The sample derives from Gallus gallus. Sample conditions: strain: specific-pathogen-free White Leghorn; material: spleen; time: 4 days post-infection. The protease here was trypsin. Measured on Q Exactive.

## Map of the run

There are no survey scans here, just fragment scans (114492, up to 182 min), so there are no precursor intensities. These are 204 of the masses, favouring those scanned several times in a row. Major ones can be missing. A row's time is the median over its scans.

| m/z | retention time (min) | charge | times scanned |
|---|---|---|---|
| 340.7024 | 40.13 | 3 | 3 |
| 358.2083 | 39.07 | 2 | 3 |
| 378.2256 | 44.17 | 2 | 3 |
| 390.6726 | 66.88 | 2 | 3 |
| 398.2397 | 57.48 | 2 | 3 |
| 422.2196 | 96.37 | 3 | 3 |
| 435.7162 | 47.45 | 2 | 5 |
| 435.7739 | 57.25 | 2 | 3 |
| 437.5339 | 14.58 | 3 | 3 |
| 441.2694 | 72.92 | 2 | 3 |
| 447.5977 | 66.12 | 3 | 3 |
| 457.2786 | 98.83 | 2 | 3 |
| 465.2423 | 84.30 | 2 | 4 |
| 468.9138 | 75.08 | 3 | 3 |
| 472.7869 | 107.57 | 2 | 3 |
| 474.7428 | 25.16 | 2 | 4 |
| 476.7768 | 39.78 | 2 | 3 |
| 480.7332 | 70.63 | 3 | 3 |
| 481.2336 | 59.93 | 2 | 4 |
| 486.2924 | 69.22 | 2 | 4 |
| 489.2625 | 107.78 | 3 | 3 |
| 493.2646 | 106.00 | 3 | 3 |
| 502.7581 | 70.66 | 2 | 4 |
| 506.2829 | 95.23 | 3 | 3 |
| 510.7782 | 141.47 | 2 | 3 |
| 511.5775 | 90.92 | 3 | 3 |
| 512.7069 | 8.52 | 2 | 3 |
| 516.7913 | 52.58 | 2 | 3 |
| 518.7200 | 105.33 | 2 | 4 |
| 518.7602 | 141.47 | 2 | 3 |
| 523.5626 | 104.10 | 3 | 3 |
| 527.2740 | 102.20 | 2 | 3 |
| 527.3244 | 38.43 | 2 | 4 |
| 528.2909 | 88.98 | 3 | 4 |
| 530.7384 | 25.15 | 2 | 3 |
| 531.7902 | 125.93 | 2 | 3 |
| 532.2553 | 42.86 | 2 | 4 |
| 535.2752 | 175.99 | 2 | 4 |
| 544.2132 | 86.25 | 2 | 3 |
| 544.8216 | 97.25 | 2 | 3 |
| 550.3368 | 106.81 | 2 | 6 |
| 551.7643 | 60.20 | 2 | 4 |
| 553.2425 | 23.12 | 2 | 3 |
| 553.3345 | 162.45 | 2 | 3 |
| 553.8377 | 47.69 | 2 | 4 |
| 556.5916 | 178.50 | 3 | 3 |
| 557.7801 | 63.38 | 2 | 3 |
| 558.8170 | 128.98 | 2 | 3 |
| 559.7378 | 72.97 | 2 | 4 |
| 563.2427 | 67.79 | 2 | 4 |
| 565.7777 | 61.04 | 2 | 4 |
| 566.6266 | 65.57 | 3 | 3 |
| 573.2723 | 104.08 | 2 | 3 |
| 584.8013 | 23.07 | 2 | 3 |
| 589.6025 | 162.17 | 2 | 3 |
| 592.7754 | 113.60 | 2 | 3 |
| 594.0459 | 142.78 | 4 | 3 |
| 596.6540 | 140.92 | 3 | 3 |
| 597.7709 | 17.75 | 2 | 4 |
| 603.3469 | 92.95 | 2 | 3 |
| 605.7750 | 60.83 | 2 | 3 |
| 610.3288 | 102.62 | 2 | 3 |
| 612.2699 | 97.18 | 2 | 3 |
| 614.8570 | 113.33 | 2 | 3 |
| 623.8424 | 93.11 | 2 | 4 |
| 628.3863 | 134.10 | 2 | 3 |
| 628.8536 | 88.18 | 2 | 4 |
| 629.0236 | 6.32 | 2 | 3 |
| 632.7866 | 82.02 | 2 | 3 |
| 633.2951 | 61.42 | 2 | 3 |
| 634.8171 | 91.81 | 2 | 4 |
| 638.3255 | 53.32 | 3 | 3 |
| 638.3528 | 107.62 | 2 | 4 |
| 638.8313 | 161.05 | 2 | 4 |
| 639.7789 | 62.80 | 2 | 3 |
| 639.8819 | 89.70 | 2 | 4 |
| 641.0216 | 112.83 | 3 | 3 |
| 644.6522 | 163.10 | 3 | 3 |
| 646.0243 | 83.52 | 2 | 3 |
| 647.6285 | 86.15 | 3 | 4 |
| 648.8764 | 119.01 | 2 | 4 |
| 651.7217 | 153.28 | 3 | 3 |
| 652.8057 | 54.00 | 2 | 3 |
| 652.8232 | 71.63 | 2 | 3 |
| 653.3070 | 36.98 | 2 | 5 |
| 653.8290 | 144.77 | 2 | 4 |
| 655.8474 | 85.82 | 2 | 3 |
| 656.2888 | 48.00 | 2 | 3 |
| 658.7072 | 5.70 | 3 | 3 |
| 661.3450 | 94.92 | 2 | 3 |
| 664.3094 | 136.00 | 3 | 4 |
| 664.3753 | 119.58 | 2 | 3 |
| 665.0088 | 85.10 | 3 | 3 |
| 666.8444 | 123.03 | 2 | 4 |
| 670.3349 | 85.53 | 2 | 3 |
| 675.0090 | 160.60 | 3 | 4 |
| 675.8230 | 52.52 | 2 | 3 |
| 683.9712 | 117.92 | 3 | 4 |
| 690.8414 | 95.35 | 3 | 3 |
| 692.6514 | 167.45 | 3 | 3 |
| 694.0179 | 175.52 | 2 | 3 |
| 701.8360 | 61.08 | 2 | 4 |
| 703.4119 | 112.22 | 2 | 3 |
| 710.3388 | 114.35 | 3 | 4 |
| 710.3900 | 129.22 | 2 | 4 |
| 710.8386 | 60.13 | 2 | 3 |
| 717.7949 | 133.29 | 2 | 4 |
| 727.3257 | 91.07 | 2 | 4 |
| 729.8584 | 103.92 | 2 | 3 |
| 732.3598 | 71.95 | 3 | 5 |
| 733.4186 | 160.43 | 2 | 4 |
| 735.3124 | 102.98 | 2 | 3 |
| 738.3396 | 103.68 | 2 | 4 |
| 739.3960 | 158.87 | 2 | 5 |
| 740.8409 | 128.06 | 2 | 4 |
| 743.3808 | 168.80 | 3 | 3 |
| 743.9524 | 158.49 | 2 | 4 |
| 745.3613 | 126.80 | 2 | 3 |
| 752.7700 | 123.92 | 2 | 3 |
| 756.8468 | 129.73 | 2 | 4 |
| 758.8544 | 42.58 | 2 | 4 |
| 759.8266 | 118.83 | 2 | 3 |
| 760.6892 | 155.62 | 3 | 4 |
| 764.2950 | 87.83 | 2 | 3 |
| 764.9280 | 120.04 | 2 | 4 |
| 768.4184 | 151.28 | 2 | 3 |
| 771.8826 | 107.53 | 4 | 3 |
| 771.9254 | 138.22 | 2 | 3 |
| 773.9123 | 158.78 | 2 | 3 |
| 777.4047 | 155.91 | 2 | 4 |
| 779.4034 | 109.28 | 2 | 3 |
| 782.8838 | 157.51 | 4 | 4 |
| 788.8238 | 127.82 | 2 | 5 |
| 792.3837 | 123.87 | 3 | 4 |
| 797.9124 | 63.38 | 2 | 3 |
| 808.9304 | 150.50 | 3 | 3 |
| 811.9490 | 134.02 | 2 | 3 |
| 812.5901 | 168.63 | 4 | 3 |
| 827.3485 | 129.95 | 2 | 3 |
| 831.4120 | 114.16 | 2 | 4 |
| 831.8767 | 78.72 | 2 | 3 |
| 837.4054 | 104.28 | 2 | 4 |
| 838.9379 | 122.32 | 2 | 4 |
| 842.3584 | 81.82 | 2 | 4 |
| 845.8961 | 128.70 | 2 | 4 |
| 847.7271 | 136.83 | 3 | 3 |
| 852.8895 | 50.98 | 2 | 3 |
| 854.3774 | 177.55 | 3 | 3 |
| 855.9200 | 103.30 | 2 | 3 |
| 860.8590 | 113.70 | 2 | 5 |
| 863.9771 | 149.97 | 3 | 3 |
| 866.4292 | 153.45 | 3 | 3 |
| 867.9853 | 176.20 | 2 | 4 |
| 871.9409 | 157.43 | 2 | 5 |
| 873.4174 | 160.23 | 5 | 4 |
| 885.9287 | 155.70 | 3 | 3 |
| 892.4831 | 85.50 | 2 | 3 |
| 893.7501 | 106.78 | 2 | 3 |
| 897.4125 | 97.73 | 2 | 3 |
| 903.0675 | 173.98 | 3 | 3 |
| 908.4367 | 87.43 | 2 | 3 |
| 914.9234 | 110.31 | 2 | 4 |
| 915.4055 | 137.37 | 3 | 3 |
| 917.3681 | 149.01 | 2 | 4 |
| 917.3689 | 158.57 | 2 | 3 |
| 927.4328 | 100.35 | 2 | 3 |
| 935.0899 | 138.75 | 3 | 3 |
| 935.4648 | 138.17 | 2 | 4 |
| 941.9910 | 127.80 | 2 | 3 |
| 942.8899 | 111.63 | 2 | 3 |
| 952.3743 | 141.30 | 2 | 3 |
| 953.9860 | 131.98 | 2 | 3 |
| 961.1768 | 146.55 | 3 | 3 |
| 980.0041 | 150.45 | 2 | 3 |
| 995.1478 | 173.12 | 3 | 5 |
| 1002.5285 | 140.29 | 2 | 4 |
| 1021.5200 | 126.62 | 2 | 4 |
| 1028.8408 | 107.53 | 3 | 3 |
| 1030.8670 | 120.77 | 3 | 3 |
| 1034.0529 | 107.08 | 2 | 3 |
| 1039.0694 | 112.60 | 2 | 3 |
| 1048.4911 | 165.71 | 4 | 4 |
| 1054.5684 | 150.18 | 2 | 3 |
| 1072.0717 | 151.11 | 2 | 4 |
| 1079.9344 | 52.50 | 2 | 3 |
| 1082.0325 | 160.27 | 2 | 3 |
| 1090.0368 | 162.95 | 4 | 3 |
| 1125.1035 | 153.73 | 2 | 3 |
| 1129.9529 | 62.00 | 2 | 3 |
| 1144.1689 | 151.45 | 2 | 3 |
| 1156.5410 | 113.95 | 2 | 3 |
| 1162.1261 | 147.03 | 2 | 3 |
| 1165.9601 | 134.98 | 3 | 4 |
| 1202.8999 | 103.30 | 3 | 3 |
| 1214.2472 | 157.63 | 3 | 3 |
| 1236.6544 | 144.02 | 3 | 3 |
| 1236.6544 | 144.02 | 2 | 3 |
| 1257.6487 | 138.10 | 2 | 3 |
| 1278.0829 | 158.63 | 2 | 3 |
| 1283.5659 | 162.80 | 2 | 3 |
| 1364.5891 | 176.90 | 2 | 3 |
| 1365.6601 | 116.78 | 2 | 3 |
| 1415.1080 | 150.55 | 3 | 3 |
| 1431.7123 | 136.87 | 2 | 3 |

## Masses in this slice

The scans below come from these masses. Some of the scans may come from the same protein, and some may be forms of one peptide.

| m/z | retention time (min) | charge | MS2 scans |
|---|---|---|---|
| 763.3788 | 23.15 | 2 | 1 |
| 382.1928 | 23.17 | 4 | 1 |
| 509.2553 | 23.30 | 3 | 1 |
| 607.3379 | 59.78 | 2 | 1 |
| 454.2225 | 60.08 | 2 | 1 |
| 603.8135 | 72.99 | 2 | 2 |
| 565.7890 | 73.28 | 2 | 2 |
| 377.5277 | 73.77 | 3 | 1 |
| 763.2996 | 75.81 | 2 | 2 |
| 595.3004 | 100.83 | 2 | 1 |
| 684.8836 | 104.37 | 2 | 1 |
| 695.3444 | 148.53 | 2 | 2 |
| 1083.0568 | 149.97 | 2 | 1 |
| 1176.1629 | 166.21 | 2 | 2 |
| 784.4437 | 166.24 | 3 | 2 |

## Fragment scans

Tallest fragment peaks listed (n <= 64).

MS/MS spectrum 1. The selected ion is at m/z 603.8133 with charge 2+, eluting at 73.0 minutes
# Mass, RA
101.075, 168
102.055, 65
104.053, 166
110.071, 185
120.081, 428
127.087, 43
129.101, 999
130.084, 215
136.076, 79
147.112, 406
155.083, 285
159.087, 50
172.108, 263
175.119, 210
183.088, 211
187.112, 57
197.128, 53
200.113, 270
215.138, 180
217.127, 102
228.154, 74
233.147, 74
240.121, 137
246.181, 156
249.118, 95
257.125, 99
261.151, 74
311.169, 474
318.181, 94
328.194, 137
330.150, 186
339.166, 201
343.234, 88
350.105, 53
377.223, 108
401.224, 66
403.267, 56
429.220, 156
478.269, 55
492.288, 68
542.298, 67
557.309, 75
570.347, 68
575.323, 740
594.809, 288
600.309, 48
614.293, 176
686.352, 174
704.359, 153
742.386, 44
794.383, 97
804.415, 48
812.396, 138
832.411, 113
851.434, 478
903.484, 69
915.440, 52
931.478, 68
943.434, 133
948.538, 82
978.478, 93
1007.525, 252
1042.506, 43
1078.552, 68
Assignment: QAGVFEPTMVK
How sure: almost certain, 99%
From: T-complex protein 1 subunit alpha (TCP1, Q5ZMG9)
Ions assigned: 147.112: y(1), 246.181: y(2), 377.223: y(3), 478.269: y(4), 575.323: y(5), 704.359: y(6), 851.434: y(7), 1007.525: y(9), 1078.552: y(10), 257.125: b(3), 129.101: y(1)-H2O, 130.084: y(1)-NH3, 557.309: y(5)-H2O, 686.352: y(6)-H2O, 339.166: b(4)-NH3, 614.293: b(6)-H2O, 812.396: b(8)-H2O, 943.434: b(9)-H2O, 1042.506: b(10)-H2O, 172.108: a(2), 594.809: precursor-H2O++, 330.150: internal PTM, 102.055: imm(E), 104.053: imm(M), 120.081: imm(F)

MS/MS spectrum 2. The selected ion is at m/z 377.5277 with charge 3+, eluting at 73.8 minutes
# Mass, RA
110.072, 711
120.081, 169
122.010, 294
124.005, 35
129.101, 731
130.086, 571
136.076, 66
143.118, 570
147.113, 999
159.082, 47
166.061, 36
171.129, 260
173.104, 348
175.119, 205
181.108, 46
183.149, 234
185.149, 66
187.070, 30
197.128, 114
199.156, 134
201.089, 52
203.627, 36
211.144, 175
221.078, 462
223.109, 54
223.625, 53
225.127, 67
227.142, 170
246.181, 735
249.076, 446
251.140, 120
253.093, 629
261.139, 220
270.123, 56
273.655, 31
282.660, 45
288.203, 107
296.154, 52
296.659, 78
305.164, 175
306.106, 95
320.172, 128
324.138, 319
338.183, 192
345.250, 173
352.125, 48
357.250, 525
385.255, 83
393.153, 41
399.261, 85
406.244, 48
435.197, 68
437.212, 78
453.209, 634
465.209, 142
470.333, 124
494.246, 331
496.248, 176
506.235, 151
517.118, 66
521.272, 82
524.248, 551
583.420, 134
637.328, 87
Assignment: SIHDALC(mmts)VVK
How sure: almost certain, 99%
From: T-complex protein 1 subunit alpha (TCP1, Q5ZMG9)
Ions assigned: 147.113: y(1), 246.181: y(2), 345.250: y(3), 494.246: y(4), 338.183: b(3), 453.209: b(4), 524.248: b(5), 637.328: b(6), 129.101: y(1)-H2O, 130.086: y(1)-NH3, 320.172: b(3)-H2O, 435.197: b(4)-H2O, 506.235: b(5)-H2O, 496.248: a(5), 437.212: internal IHDA, 110.072: imm(H)

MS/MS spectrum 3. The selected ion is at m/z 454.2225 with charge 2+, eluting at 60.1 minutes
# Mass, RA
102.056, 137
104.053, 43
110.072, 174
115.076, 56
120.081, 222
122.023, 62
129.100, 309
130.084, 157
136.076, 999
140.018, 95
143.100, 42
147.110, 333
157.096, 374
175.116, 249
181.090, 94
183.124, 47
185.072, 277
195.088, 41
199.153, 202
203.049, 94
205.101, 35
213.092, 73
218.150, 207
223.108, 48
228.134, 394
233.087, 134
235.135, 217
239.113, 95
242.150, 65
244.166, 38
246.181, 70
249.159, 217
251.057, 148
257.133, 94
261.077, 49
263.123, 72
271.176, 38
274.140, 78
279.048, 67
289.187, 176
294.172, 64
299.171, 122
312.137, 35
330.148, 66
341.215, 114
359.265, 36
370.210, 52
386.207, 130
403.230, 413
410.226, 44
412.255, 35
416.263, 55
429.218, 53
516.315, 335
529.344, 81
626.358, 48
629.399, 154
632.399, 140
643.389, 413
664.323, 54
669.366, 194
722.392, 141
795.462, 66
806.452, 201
Assignment: EC(mmts)LINAAK
How sure: almost certain, 99%
From: T-complex protein 1 subunit alpha (TCP1, Q5ZMG9)
Ions assigned: 147.110: y(1), 218.150: y(2), 289.187: y(3), 403.230: y(4), 516.315: y(5), 629.399: y(6), 279.048: b(2), 130.084: y(1)-NH3, 271.176: y(3)-H2O, 386.207: y(4)-NH3, 102.056: a(1), 299.171: internal INA, 370.210: internal INAA, 412.255: internal LINA

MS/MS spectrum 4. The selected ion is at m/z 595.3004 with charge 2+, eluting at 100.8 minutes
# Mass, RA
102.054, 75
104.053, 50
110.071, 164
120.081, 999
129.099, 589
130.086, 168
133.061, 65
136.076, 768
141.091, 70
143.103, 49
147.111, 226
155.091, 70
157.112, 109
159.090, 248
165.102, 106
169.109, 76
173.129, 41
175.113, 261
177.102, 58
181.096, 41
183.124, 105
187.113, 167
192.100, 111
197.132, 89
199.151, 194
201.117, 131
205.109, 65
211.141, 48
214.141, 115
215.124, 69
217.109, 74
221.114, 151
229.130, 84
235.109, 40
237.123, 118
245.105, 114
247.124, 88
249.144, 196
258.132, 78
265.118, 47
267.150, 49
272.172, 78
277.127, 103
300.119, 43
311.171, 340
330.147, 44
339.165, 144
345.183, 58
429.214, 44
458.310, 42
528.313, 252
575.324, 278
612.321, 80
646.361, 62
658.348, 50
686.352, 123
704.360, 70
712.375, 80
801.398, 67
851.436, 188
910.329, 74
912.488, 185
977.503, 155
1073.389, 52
Compared with scan 1, this peptide measures about 17.03 Da lighter. Recurring here: scan 1's y(1), y(5), y(6) and y(7).
Assignment: (pyro)-QAGVFEPTMVK
How sure: highly likely, 90%
From: T-complex protein 1 subunit alpha (TCP1, Q5ZMG9)
Ions assigned: 147.111: y(1), 575.324: y(5), 704.360: y(6), 851.436: y(7), 339.165: b(4), 130.086: y(1)-NH3, 686.352: y(6)-H2O, 311.171: a(4), 330.147: internal PTM, 429.214: internal PTMV, 102.054: imm(E), 104.053: imm(M), 120.081: imm(F)

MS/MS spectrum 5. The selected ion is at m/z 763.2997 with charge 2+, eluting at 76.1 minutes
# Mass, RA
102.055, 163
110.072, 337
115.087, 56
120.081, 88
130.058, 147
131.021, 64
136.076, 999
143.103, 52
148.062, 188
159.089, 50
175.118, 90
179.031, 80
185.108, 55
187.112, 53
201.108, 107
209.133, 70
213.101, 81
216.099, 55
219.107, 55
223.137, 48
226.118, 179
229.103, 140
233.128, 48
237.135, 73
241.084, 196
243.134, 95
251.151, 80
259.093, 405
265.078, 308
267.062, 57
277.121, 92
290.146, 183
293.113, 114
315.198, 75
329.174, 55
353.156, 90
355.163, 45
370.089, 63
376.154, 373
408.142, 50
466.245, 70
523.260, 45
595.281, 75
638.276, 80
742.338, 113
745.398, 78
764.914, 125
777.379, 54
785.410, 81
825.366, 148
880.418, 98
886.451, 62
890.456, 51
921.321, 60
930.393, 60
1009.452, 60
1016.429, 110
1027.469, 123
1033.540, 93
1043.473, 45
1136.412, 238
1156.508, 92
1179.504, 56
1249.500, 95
Assignment: GC(mmts)YEDAVHSGALEE
How sure: almost certain, 99%
From: T-complex protein 1 subunit alpha (TCP1, Q5ZMG9)
Ions assigned: 148.062: y(1), 742.338: y(7), 1027.469: y(10), 1156.508: y(11), 370.089: b(3), 921.321: b(8), 1136.412: b(11), 1249.500: b(12), 259.093: y(2)-H2O, 1009.452: y(10)-H2O, 179.031: a(2), 216.099: internal SGA, 353.156: internal HSGA, 408.142: internal YED, 102.055: imm(E), 110.072: imm(H), 136.076: imm(Y)

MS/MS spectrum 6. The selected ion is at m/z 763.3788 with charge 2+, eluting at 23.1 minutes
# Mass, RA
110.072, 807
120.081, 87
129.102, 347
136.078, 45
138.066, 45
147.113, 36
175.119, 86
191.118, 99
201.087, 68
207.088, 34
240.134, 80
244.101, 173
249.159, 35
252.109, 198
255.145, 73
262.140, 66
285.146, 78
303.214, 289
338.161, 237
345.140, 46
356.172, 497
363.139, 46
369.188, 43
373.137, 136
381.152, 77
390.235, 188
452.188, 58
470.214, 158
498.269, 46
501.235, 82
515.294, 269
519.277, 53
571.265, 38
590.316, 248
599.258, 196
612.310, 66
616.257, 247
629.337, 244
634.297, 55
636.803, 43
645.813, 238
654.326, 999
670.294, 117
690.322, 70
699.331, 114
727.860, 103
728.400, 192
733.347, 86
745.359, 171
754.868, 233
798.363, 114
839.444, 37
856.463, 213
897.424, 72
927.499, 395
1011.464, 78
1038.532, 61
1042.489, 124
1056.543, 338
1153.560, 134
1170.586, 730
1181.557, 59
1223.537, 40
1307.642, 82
Assignment: AFHNEAQVNPDRK
How sure: almost certain, 99%
From: T-complex protein 1 subunit alpha (TCP1, Q5ZMG9)
Ions assigned: 147.113: y(1), 303.214: y(2), 515.294: y(4), 629.337: y(5), 728.400: y(6), 856.463: y(7), 927.499: y(8), 1056.543: y(9), 1170.586: y(10), 1307.642: y(11), 654.326: y(11)++, 727.860: y(12)++, 356.172: b(3), 470.214: b(4), 599.258: b(5), 670.294: b(6), 897.424: b(8), 1011.464: b(9), 1223.537: b(11), 690.322: b(12)++, 129.102: y(1)-H2O, 498.269: y(4)-NH3, 612.310: y(5)-NH3, 839.444: y(7)-NH3, 1038.532: y(9)-H2O, 1153.560: y(10)-NH3, 645.813: y(11)-NH3++, 338.161: b(3)-H2O, 191.118: a(2), 571.265: a(5), 754.868: precursor-NH3++, 201.087: internal EA, 252.109: internal HN, 363.139: internal HNE-H2O, 369.188: internal PDR, 381.152: internal HNE, 452.188: internal HNEA, 110.072: imm(H), 120.081: imm(F)

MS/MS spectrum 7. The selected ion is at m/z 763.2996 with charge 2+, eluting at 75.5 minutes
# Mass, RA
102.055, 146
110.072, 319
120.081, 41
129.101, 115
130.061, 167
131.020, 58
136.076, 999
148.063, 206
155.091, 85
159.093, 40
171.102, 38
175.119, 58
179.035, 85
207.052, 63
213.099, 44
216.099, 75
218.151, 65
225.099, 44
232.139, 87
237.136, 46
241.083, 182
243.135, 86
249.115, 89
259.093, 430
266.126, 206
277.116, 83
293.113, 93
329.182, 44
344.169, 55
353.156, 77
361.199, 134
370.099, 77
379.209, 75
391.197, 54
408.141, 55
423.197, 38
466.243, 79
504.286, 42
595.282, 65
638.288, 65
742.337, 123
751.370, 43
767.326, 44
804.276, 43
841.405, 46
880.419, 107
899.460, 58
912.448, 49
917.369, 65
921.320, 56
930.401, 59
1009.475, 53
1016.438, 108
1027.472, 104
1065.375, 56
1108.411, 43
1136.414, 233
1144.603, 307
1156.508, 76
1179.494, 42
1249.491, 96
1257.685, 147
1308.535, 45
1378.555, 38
Same precursor as scan 5. Shared peaks include scan 5's b(8), b(11), b(12), y(1), y(7), y(10) and y(11).
Assignment: GC(mmts)YEDAVHSGALEE
How sure: almost certain, 99%
From: T-complex protein 1 subunit alpha (TCP1, Q5ZMG9)
Ions assigned: 148.063: y(1), 742.337: y(7), 841.405: y(8), 912.448: y(9), 1027.472: y(10), 1156.508: y(11), 921.320: b(8), 1065.375: b(10), 1136.414: b(11), 1249.491: b(12), 1378.555: b(13), 259.093: y(2)-H2O, 1009.475: y(10)-H2O, 216.099: internal SGA, 225.099: internal HS, 237.136: internal VH, 243.135: internal LE, 293.113: internal YE, 329.182: internal SGAL, 353.156: internal HSGA, 408.141: internal YED, 423.197: internal DAVH, 102.055: imm(E), 110.072: imm(H), 136.076: imm(Y)

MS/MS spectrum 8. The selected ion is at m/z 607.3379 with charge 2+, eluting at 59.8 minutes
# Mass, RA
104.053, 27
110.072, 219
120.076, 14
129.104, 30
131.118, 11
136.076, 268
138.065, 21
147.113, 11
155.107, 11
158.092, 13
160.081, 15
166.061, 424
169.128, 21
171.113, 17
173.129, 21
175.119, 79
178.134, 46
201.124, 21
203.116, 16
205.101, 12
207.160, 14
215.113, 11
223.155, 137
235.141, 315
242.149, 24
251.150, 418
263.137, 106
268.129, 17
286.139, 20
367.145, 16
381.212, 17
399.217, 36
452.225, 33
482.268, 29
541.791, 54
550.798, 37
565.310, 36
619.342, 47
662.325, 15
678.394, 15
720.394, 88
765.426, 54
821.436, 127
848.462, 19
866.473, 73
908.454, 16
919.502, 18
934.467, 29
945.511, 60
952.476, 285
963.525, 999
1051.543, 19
Assignment: IHPTSIIGGYR
How sure: almost certain, 99%
From: T-complex protein 1 subunit alpha (TCP1, Q5ZMG9)
Ions assigned: 175.119: y(1), 452.225: y(4), 565.310: y(5), 678.394: y(6), 765.426: y(7), 866.473: y(8), 963.525: y(9), 482.268: y(9)++, 550.798: y(10)++, 251.150: b(2), 158.092: y(1)-NH3, 848.462: y(8)-H2O, 945.511: y(9)-H2O, 541.791: y(10)-H2O++, 223.155: a(2), 171.113: internal IG, 173.129: internal SI-CO, 201.124: internal SI, 268.129: internal PTS-H2O, 286.139: internal PTS, 110.072: imm(H), 136.076: imm(Y)
Another precursor seems to contribute: YVMTTTTLER (2+, m/z 607.81): 263.137: b(2), 619.342: y(5), 720.394: y(6), 821.436: y(7), 952.476: y(8), 1051.543: y(9)

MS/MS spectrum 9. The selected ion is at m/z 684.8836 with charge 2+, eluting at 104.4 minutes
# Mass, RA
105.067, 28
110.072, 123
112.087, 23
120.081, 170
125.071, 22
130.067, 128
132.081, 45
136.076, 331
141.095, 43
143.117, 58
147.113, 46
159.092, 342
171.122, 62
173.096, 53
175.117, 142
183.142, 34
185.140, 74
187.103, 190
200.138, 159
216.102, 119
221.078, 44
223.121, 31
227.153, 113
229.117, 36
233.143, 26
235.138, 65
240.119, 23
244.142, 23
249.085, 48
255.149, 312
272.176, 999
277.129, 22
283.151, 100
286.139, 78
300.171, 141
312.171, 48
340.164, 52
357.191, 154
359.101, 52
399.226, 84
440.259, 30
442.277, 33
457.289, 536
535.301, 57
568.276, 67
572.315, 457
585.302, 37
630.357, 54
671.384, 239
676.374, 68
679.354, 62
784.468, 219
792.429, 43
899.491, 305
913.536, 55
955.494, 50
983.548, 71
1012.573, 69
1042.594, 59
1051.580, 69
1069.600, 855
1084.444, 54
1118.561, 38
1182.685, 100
Assignment: WIGLDLVN(deam)GKPR
How sure: almost certain, 99%
From: T-complex protein 1 subunit alpha (TCP1, Q5ZMG9)
Ions assigned: 175.117: y(1), 272.176: y(2), 457.289: y(4), 572.315: y(5), 671.384: y(6), 784.468: y(7), 899.491: y(8), 1012.573: y(9), 1069.600: y(10), 535.301: y(10)++, 1182.685: y(11), 300.171: b(2), 357.191: b(3), 585.302: b(5), 255.149: y(2)-NH3, 440.259: y(4)-NH3, 1051.580: y(10)-H2O, 676.374: precursor-NH3++, 229.117: internal LD, 286.139: internal GLD, 399.226: internal IGLD, 112.087: imm(R-NH3), 159.092: imm(W)

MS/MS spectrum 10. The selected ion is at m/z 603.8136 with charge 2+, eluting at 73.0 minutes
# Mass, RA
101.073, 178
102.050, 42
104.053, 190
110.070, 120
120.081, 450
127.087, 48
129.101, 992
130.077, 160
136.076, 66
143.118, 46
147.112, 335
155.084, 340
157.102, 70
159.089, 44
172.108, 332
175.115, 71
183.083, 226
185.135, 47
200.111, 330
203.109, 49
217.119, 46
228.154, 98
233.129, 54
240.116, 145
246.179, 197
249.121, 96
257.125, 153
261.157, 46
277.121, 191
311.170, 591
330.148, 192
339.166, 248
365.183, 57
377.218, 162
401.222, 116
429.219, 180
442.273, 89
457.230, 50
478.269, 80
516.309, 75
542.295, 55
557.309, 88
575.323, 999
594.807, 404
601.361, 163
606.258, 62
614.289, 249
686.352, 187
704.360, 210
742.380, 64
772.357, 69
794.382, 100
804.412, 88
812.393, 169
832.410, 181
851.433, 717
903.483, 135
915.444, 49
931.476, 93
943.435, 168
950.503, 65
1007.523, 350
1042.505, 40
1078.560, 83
Same precursor as scan 1 and at about the same time. The peaks in common include scan 1's y(2), y(3), y(4), y(5), y(6), y(7), y(9) and y(10).
Assignment: QAGVFEPTMVK
How sure: almost certain, 99%
From: T-complex protein 1 subunit alpha (TCP1, Q5ZMG9)
Ions assigned: 147.112: y(1), 246.179: y(2), 377.218: y(3), 478.269: y(4), 575.323: y(5), 704.360: y(6), 851.433: y(7), 950.503: y(8), 1007.523: y(9), 1078.560: y(10), 257.125: b(3), 129.101: y(1)-H2O, 557.309: y(5)-H2O, 686.352: y(6)-H2O, 339.166: b(4)-NH3, 614.289: b(6)-H2O, 812.393: b(8)-H2O, 943.435: b(9)-H2O, 1042.505: b(10)-H2O, 172.108: a(2), 594.807: precursor-H2O++, 330.148: internal PTM, 429.219: internal PTMV, 104.053: imm(M), 120.081: imm(F)

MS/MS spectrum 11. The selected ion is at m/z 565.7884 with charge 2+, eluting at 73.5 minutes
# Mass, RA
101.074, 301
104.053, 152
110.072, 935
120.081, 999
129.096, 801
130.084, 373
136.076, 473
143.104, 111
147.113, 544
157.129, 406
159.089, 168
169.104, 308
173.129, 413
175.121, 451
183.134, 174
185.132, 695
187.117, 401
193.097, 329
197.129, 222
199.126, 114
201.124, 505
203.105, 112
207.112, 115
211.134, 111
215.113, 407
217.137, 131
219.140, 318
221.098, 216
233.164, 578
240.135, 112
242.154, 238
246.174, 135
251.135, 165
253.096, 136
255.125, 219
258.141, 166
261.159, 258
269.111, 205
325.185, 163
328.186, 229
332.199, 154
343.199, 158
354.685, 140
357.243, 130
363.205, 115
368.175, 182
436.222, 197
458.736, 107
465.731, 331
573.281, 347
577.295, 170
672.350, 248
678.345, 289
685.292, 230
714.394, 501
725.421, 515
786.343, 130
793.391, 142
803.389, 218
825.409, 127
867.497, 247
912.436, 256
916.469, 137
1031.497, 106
Assignment: SIHDALC(mmts)VVK
How sure: more likely than not, 75%
From: T-complex protein 1 subunit alpha (TCP1, Q5ZMG9), if the peptide is right
Ions assigned: 147.113: y(1), 793.391: y(7), 465.731: y(8)++, 201.124: b(2), 130.084: y(1)-NH3, 912.436: y(8)-H2O, 173.129: a(2), 110.072: imm(H)

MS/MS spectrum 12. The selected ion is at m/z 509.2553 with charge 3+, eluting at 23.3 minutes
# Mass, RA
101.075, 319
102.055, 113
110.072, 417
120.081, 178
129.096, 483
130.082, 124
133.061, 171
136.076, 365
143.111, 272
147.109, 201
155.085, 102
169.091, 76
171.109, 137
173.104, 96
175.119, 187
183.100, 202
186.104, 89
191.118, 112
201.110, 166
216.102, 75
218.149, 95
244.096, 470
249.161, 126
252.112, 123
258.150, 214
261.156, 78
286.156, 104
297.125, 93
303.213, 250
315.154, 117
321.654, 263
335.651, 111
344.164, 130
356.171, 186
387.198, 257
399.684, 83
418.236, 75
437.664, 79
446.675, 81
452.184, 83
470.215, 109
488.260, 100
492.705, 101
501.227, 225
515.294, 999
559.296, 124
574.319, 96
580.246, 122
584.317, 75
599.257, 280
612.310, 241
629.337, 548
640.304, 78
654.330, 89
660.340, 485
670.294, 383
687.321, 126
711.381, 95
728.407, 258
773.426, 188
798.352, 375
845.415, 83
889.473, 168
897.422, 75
The same neutral mass as scan 6, at another charge and at about the same time. Recurring here: scan 6's b(5), b(6), b(8), y(2), y(4), y(5), y(6) and y(11)++.
Assignment: AFHNEAQVNPDRK
How sure: almost certain, 99%
From: T-complex protein 1 subunit alpha (TCP1, Q5ZMG9)
Ions assigned: 303.213: y(2), 418.236: y(3), 515.294: y(4), 258.150: y(4)++, 629.337: y(5), 728.407: y(6), 654.330: y(11)++, 356.171: b(3), 470.215: b(4), 599.257: b(5), 670.294: b(6), 335.651: b(6)++, 798.352: b(7), 399.684: b(7)++, 897.422: b(8), 201.110: y(3)-NH3++, 612.310: y(5)-NH3, 711.381: y(6)-NH3, 191.118: a(2), 102.055: imm(E), 110.072: imm(H), 120.081: imm(F)

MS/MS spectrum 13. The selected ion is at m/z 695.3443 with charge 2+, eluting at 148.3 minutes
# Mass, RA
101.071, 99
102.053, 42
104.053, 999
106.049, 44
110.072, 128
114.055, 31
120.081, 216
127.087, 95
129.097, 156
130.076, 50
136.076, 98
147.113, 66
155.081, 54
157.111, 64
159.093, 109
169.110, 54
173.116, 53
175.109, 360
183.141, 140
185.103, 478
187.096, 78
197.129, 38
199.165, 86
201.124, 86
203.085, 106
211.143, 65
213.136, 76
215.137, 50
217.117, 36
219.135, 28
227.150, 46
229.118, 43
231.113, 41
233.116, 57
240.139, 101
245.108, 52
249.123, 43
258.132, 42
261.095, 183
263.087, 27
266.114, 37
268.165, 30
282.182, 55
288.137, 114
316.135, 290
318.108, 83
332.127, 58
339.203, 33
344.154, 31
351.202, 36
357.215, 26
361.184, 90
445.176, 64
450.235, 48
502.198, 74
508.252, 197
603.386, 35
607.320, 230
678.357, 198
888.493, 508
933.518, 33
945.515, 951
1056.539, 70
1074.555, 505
Assignment: (ac)-AAMEGPLAVFGER
How sure: almost certain, 99%
From: T-complex protein 1 subunit alpha (TCP1, Q5ZMG9)
Ions assigned: 361.184: y(3), 508.252: y(4), 607.320: y(5), 678.357: y(6), 888.493: y(8), 945.515: y(9), 1074.555: y(10), 114.055: b(1), 316.135: b(3), 445.176: b(4), 502.198: b(5), 344.154: y(3)-NH3, 1056.539: y(10)-H2O, 288.137: a(3), 127.087: internal GP-CO, 155.081: internal GP, 203.085: internal AM, 211.143: internal PL, 268.165: internal GPL, 282.182: internal PLA, 332.127: internal AME, 339.203: internal GPLA, 104.053: imm(M), 120.081: imm(F)

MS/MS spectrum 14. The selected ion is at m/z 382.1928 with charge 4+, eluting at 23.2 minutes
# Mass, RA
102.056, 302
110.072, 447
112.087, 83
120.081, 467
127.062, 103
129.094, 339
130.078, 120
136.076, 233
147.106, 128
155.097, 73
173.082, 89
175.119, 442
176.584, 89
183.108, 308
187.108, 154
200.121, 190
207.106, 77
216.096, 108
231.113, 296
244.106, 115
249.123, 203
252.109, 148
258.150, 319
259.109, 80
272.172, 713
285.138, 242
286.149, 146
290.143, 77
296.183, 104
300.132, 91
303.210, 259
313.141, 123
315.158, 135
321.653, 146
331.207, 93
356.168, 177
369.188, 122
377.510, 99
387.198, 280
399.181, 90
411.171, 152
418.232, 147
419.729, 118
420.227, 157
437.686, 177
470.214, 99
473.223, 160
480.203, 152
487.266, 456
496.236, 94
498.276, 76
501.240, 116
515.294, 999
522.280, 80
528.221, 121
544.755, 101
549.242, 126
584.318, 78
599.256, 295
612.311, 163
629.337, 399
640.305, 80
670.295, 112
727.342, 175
Same neutral mass as scan 6, in a different charge state and at about the same time. Recurring here: that scan's b(3), b(4), b(5), b(6), y(2), y(4) and y(5).
Assignment: AFHNEAQVNPDRK
How sure: almost certain, 99%
From: T-complex protein 1 subunit alpha (TCP1, Q5ZMG9)
Ions assigned: 303.210: y(2), 515.294: y(4), 258.150: y(4)++, 629.337: y(5), 356.168: b(3), 470.214: b(4), 599.256: b(5), 300.132: b(5)++, 670.295: b(6), 612.311: y(5)-NH3, 419.729: y(7)-H2O++, 420.227: y(7)-NH3++, 369.188: internal PDR, 528.221: internal FHNE, 110.072: imm(H), 112.087: imm(R-NH3), 120.081: imm(F)

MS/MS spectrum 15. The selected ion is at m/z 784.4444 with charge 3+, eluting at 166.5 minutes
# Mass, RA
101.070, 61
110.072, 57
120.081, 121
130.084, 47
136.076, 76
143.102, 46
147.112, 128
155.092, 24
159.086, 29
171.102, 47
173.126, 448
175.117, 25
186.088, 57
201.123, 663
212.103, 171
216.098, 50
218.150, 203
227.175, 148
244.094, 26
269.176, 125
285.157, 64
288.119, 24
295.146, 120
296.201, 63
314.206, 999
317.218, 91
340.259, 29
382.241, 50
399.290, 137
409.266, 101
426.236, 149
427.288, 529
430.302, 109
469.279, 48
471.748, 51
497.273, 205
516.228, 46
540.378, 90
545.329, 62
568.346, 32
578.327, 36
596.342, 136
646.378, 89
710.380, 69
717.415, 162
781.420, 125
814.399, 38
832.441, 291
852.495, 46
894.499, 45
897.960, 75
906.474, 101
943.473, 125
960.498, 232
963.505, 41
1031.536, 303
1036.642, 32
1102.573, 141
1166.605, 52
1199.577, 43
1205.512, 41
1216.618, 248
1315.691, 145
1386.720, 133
Assignment: SLLIIPNTLAVNAAQDATDLVAK
How sure: almost certain, 99%
From: T-complex protein 1 subunit alpha (TCP1, Q5ZMG9)
Ions assigned: 147.112: y(1), 218.150: y(2), 317.218: y(3), 430.302: y(4), 545.329: y(5), 646.378: y(6), 717.415: y(7), 832.441: y(8), 960.498: y(9), 1031.536: y(10), 1102.573: y(11), 1216.618: y(12), 1315.691: y(13), 1386.720: y(14), 906.474: y(18)++, 201.123: b(2), 314.206: b(3), 427.288: b(4), 540.378: b(5), 1036.642: b(10), 130.084: y(1)-NH3, 943.473: y(9)-NH3, 471.748: y(9)-H2O++, 897.960: y(18)-NH3++, 173.126: a(2), 186.088: internal NA, 212.103: internal PN, 216.098: internal NT, 227.175: internal LL, 244.094: internal QD, 285.157: internal AVN, 288.119: internal DAT, 340.259: internal LLI, 426.236: internal IPNT, 497.273: internal PNTLA, 596.342: internal PNTLAV, 101.070: imm(Q)

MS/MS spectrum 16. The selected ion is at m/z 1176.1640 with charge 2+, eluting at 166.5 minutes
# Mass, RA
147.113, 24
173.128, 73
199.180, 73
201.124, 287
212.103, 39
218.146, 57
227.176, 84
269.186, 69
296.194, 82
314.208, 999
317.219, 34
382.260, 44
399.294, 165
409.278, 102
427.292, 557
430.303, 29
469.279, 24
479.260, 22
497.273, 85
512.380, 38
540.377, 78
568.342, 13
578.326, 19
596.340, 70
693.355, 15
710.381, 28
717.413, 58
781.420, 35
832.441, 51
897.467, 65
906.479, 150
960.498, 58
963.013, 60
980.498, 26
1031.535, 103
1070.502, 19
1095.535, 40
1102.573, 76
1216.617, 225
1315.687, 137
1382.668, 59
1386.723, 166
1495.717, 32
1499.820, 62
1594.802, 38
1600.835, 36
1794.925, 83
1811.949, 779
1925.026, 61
Same neutral mass as scan 15, in a different charge state and at about the same time. The peaks in common include that scan's y(8), y(9), y(10), y(11), y(12), y(13), y(14) and y(18)++.
Assignment: SLLIIPNTLAVNAAQDATDLVAK
How sure: almost certain, 99%
From: T-complex protein 1 subunit alpha (TCP1, Q5ZMG9)
Ions assigned: 147.113: y(1), 317.219: y(3), 430.303: y(4), 717.413: y(7), 832.441: y(8), 960.498: y(9), 1031.535: y(10), 1102.573: y(11), 1216.617: y(12), 1315.687: y(13), 1386.723: y(14), 1499.820: y(15), 1811.949: y(18), 906.479: y(18)++, 1925.026: y(19), 963.013: y(19)++, 201.124: b(2), 314.208: b(3), 427.292: b(4), 540.377: b(5), 1794.925: y(18)-NH3, 897.467: y(18)-H2O++, 296.194: b(3)-H2O, 409.278: b(4)-H2O, 173.128: a(2), 399.294: a(4), 512.380: a(5), 199.180: internal LL-CO, 212.103: internal PN, 227.176: internal LL, 497.273: internal PNTLA, 596.340: internal PNTLAV

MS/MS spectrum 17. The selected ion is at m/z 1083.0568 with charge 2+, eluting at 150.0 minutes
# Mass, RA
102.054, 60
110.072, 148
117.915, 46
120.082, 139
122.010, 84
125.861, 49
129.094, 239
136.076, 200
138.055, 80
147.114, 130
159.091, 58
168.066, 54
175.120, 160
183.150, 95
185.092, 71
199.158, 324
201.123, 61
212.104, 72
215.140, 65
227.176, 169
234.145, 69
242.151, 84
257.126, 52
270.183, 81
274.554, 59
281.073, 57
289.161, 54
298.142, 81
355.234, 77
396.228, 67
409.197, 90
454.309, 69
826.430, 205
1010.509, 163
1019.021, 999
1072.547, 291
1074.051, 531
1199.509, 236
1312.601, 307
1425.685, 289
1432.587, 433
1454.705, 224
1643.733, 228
Assignment: ILATGANVILTTGGIDDMC(mmts)LK
How sure: highly likely, 90%
From: T-complex protein 1 subunit alpha (TCP1, Q5ZMG9)
Ions assigned: 147.114: y(1), 409.197: y(3), 1199.509: y(11), 1312.601: y(12), 1425.685: y(13), 227.176: b(2), 1074.051: precursor-H2O++

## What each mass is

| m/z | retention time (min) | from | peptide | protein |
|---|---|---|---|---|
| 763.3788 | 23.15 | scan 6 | AFHNEAQVNPDRK | TCP1 |
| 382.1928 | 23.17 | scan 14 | AFHNEAQVNPDRK | TCP1 |
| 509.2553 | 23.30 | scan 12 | AFHNEAQVNPDRK | TCP1 |
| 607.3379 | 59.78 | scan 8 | IHPTSIIGGYR | TCP1 |
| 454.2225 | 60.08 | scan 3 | EC(mmts)LINAAK | TCP1 |
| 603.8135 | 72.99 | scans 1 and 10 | QAGVFEPTMVK | TCP1 |
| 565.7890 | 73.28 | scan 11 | SIHDALC(mmts)VVK (uncertain) | TCP1, if the peptide is right |
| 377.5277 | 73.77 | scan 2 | SIHDALC(mmts)VVK | TCP1 |
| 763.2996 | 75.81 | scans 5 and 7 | GC(mmts)YEDAVHSGALEE | TCP1 |
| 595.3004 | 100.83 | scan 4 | (pyro)-QAGVFEPTMVK | TCP1 |
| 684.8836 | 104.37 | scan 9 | WIGLDLVN(deam)GKPR | TCP1 |
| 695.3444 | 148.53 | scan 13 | (ac)-AAMEGPLAVFGER | TCP1 |
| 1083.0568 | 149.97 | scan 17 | ILATGANVILTTGGIDDMC(mmts)LK | TCP1 |
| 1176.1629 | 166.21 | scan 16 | SLLIIPNTLAVNAAQDATDLVAK | TCP1 |
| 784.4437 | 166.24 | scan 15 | SLLIIPNTLAVNAAQDATDLVAK | TCP1 |

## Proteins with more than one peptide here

- Scans 1, 2, 3, 4, 5, 6, 7, 8, 9, 10, 12, 13, 14, 15, 16 and 17: 10 peptides of T-complex protein 1 subunit alpha (TCP1, Q5ZMG9). These scans cover residues 2-14, 115-125, 149-156, 281-301, 394-403, 447-469, 472-484, 488-499, 503-513 and 545-558 of its 558 residues. Scan 11 may belong here too.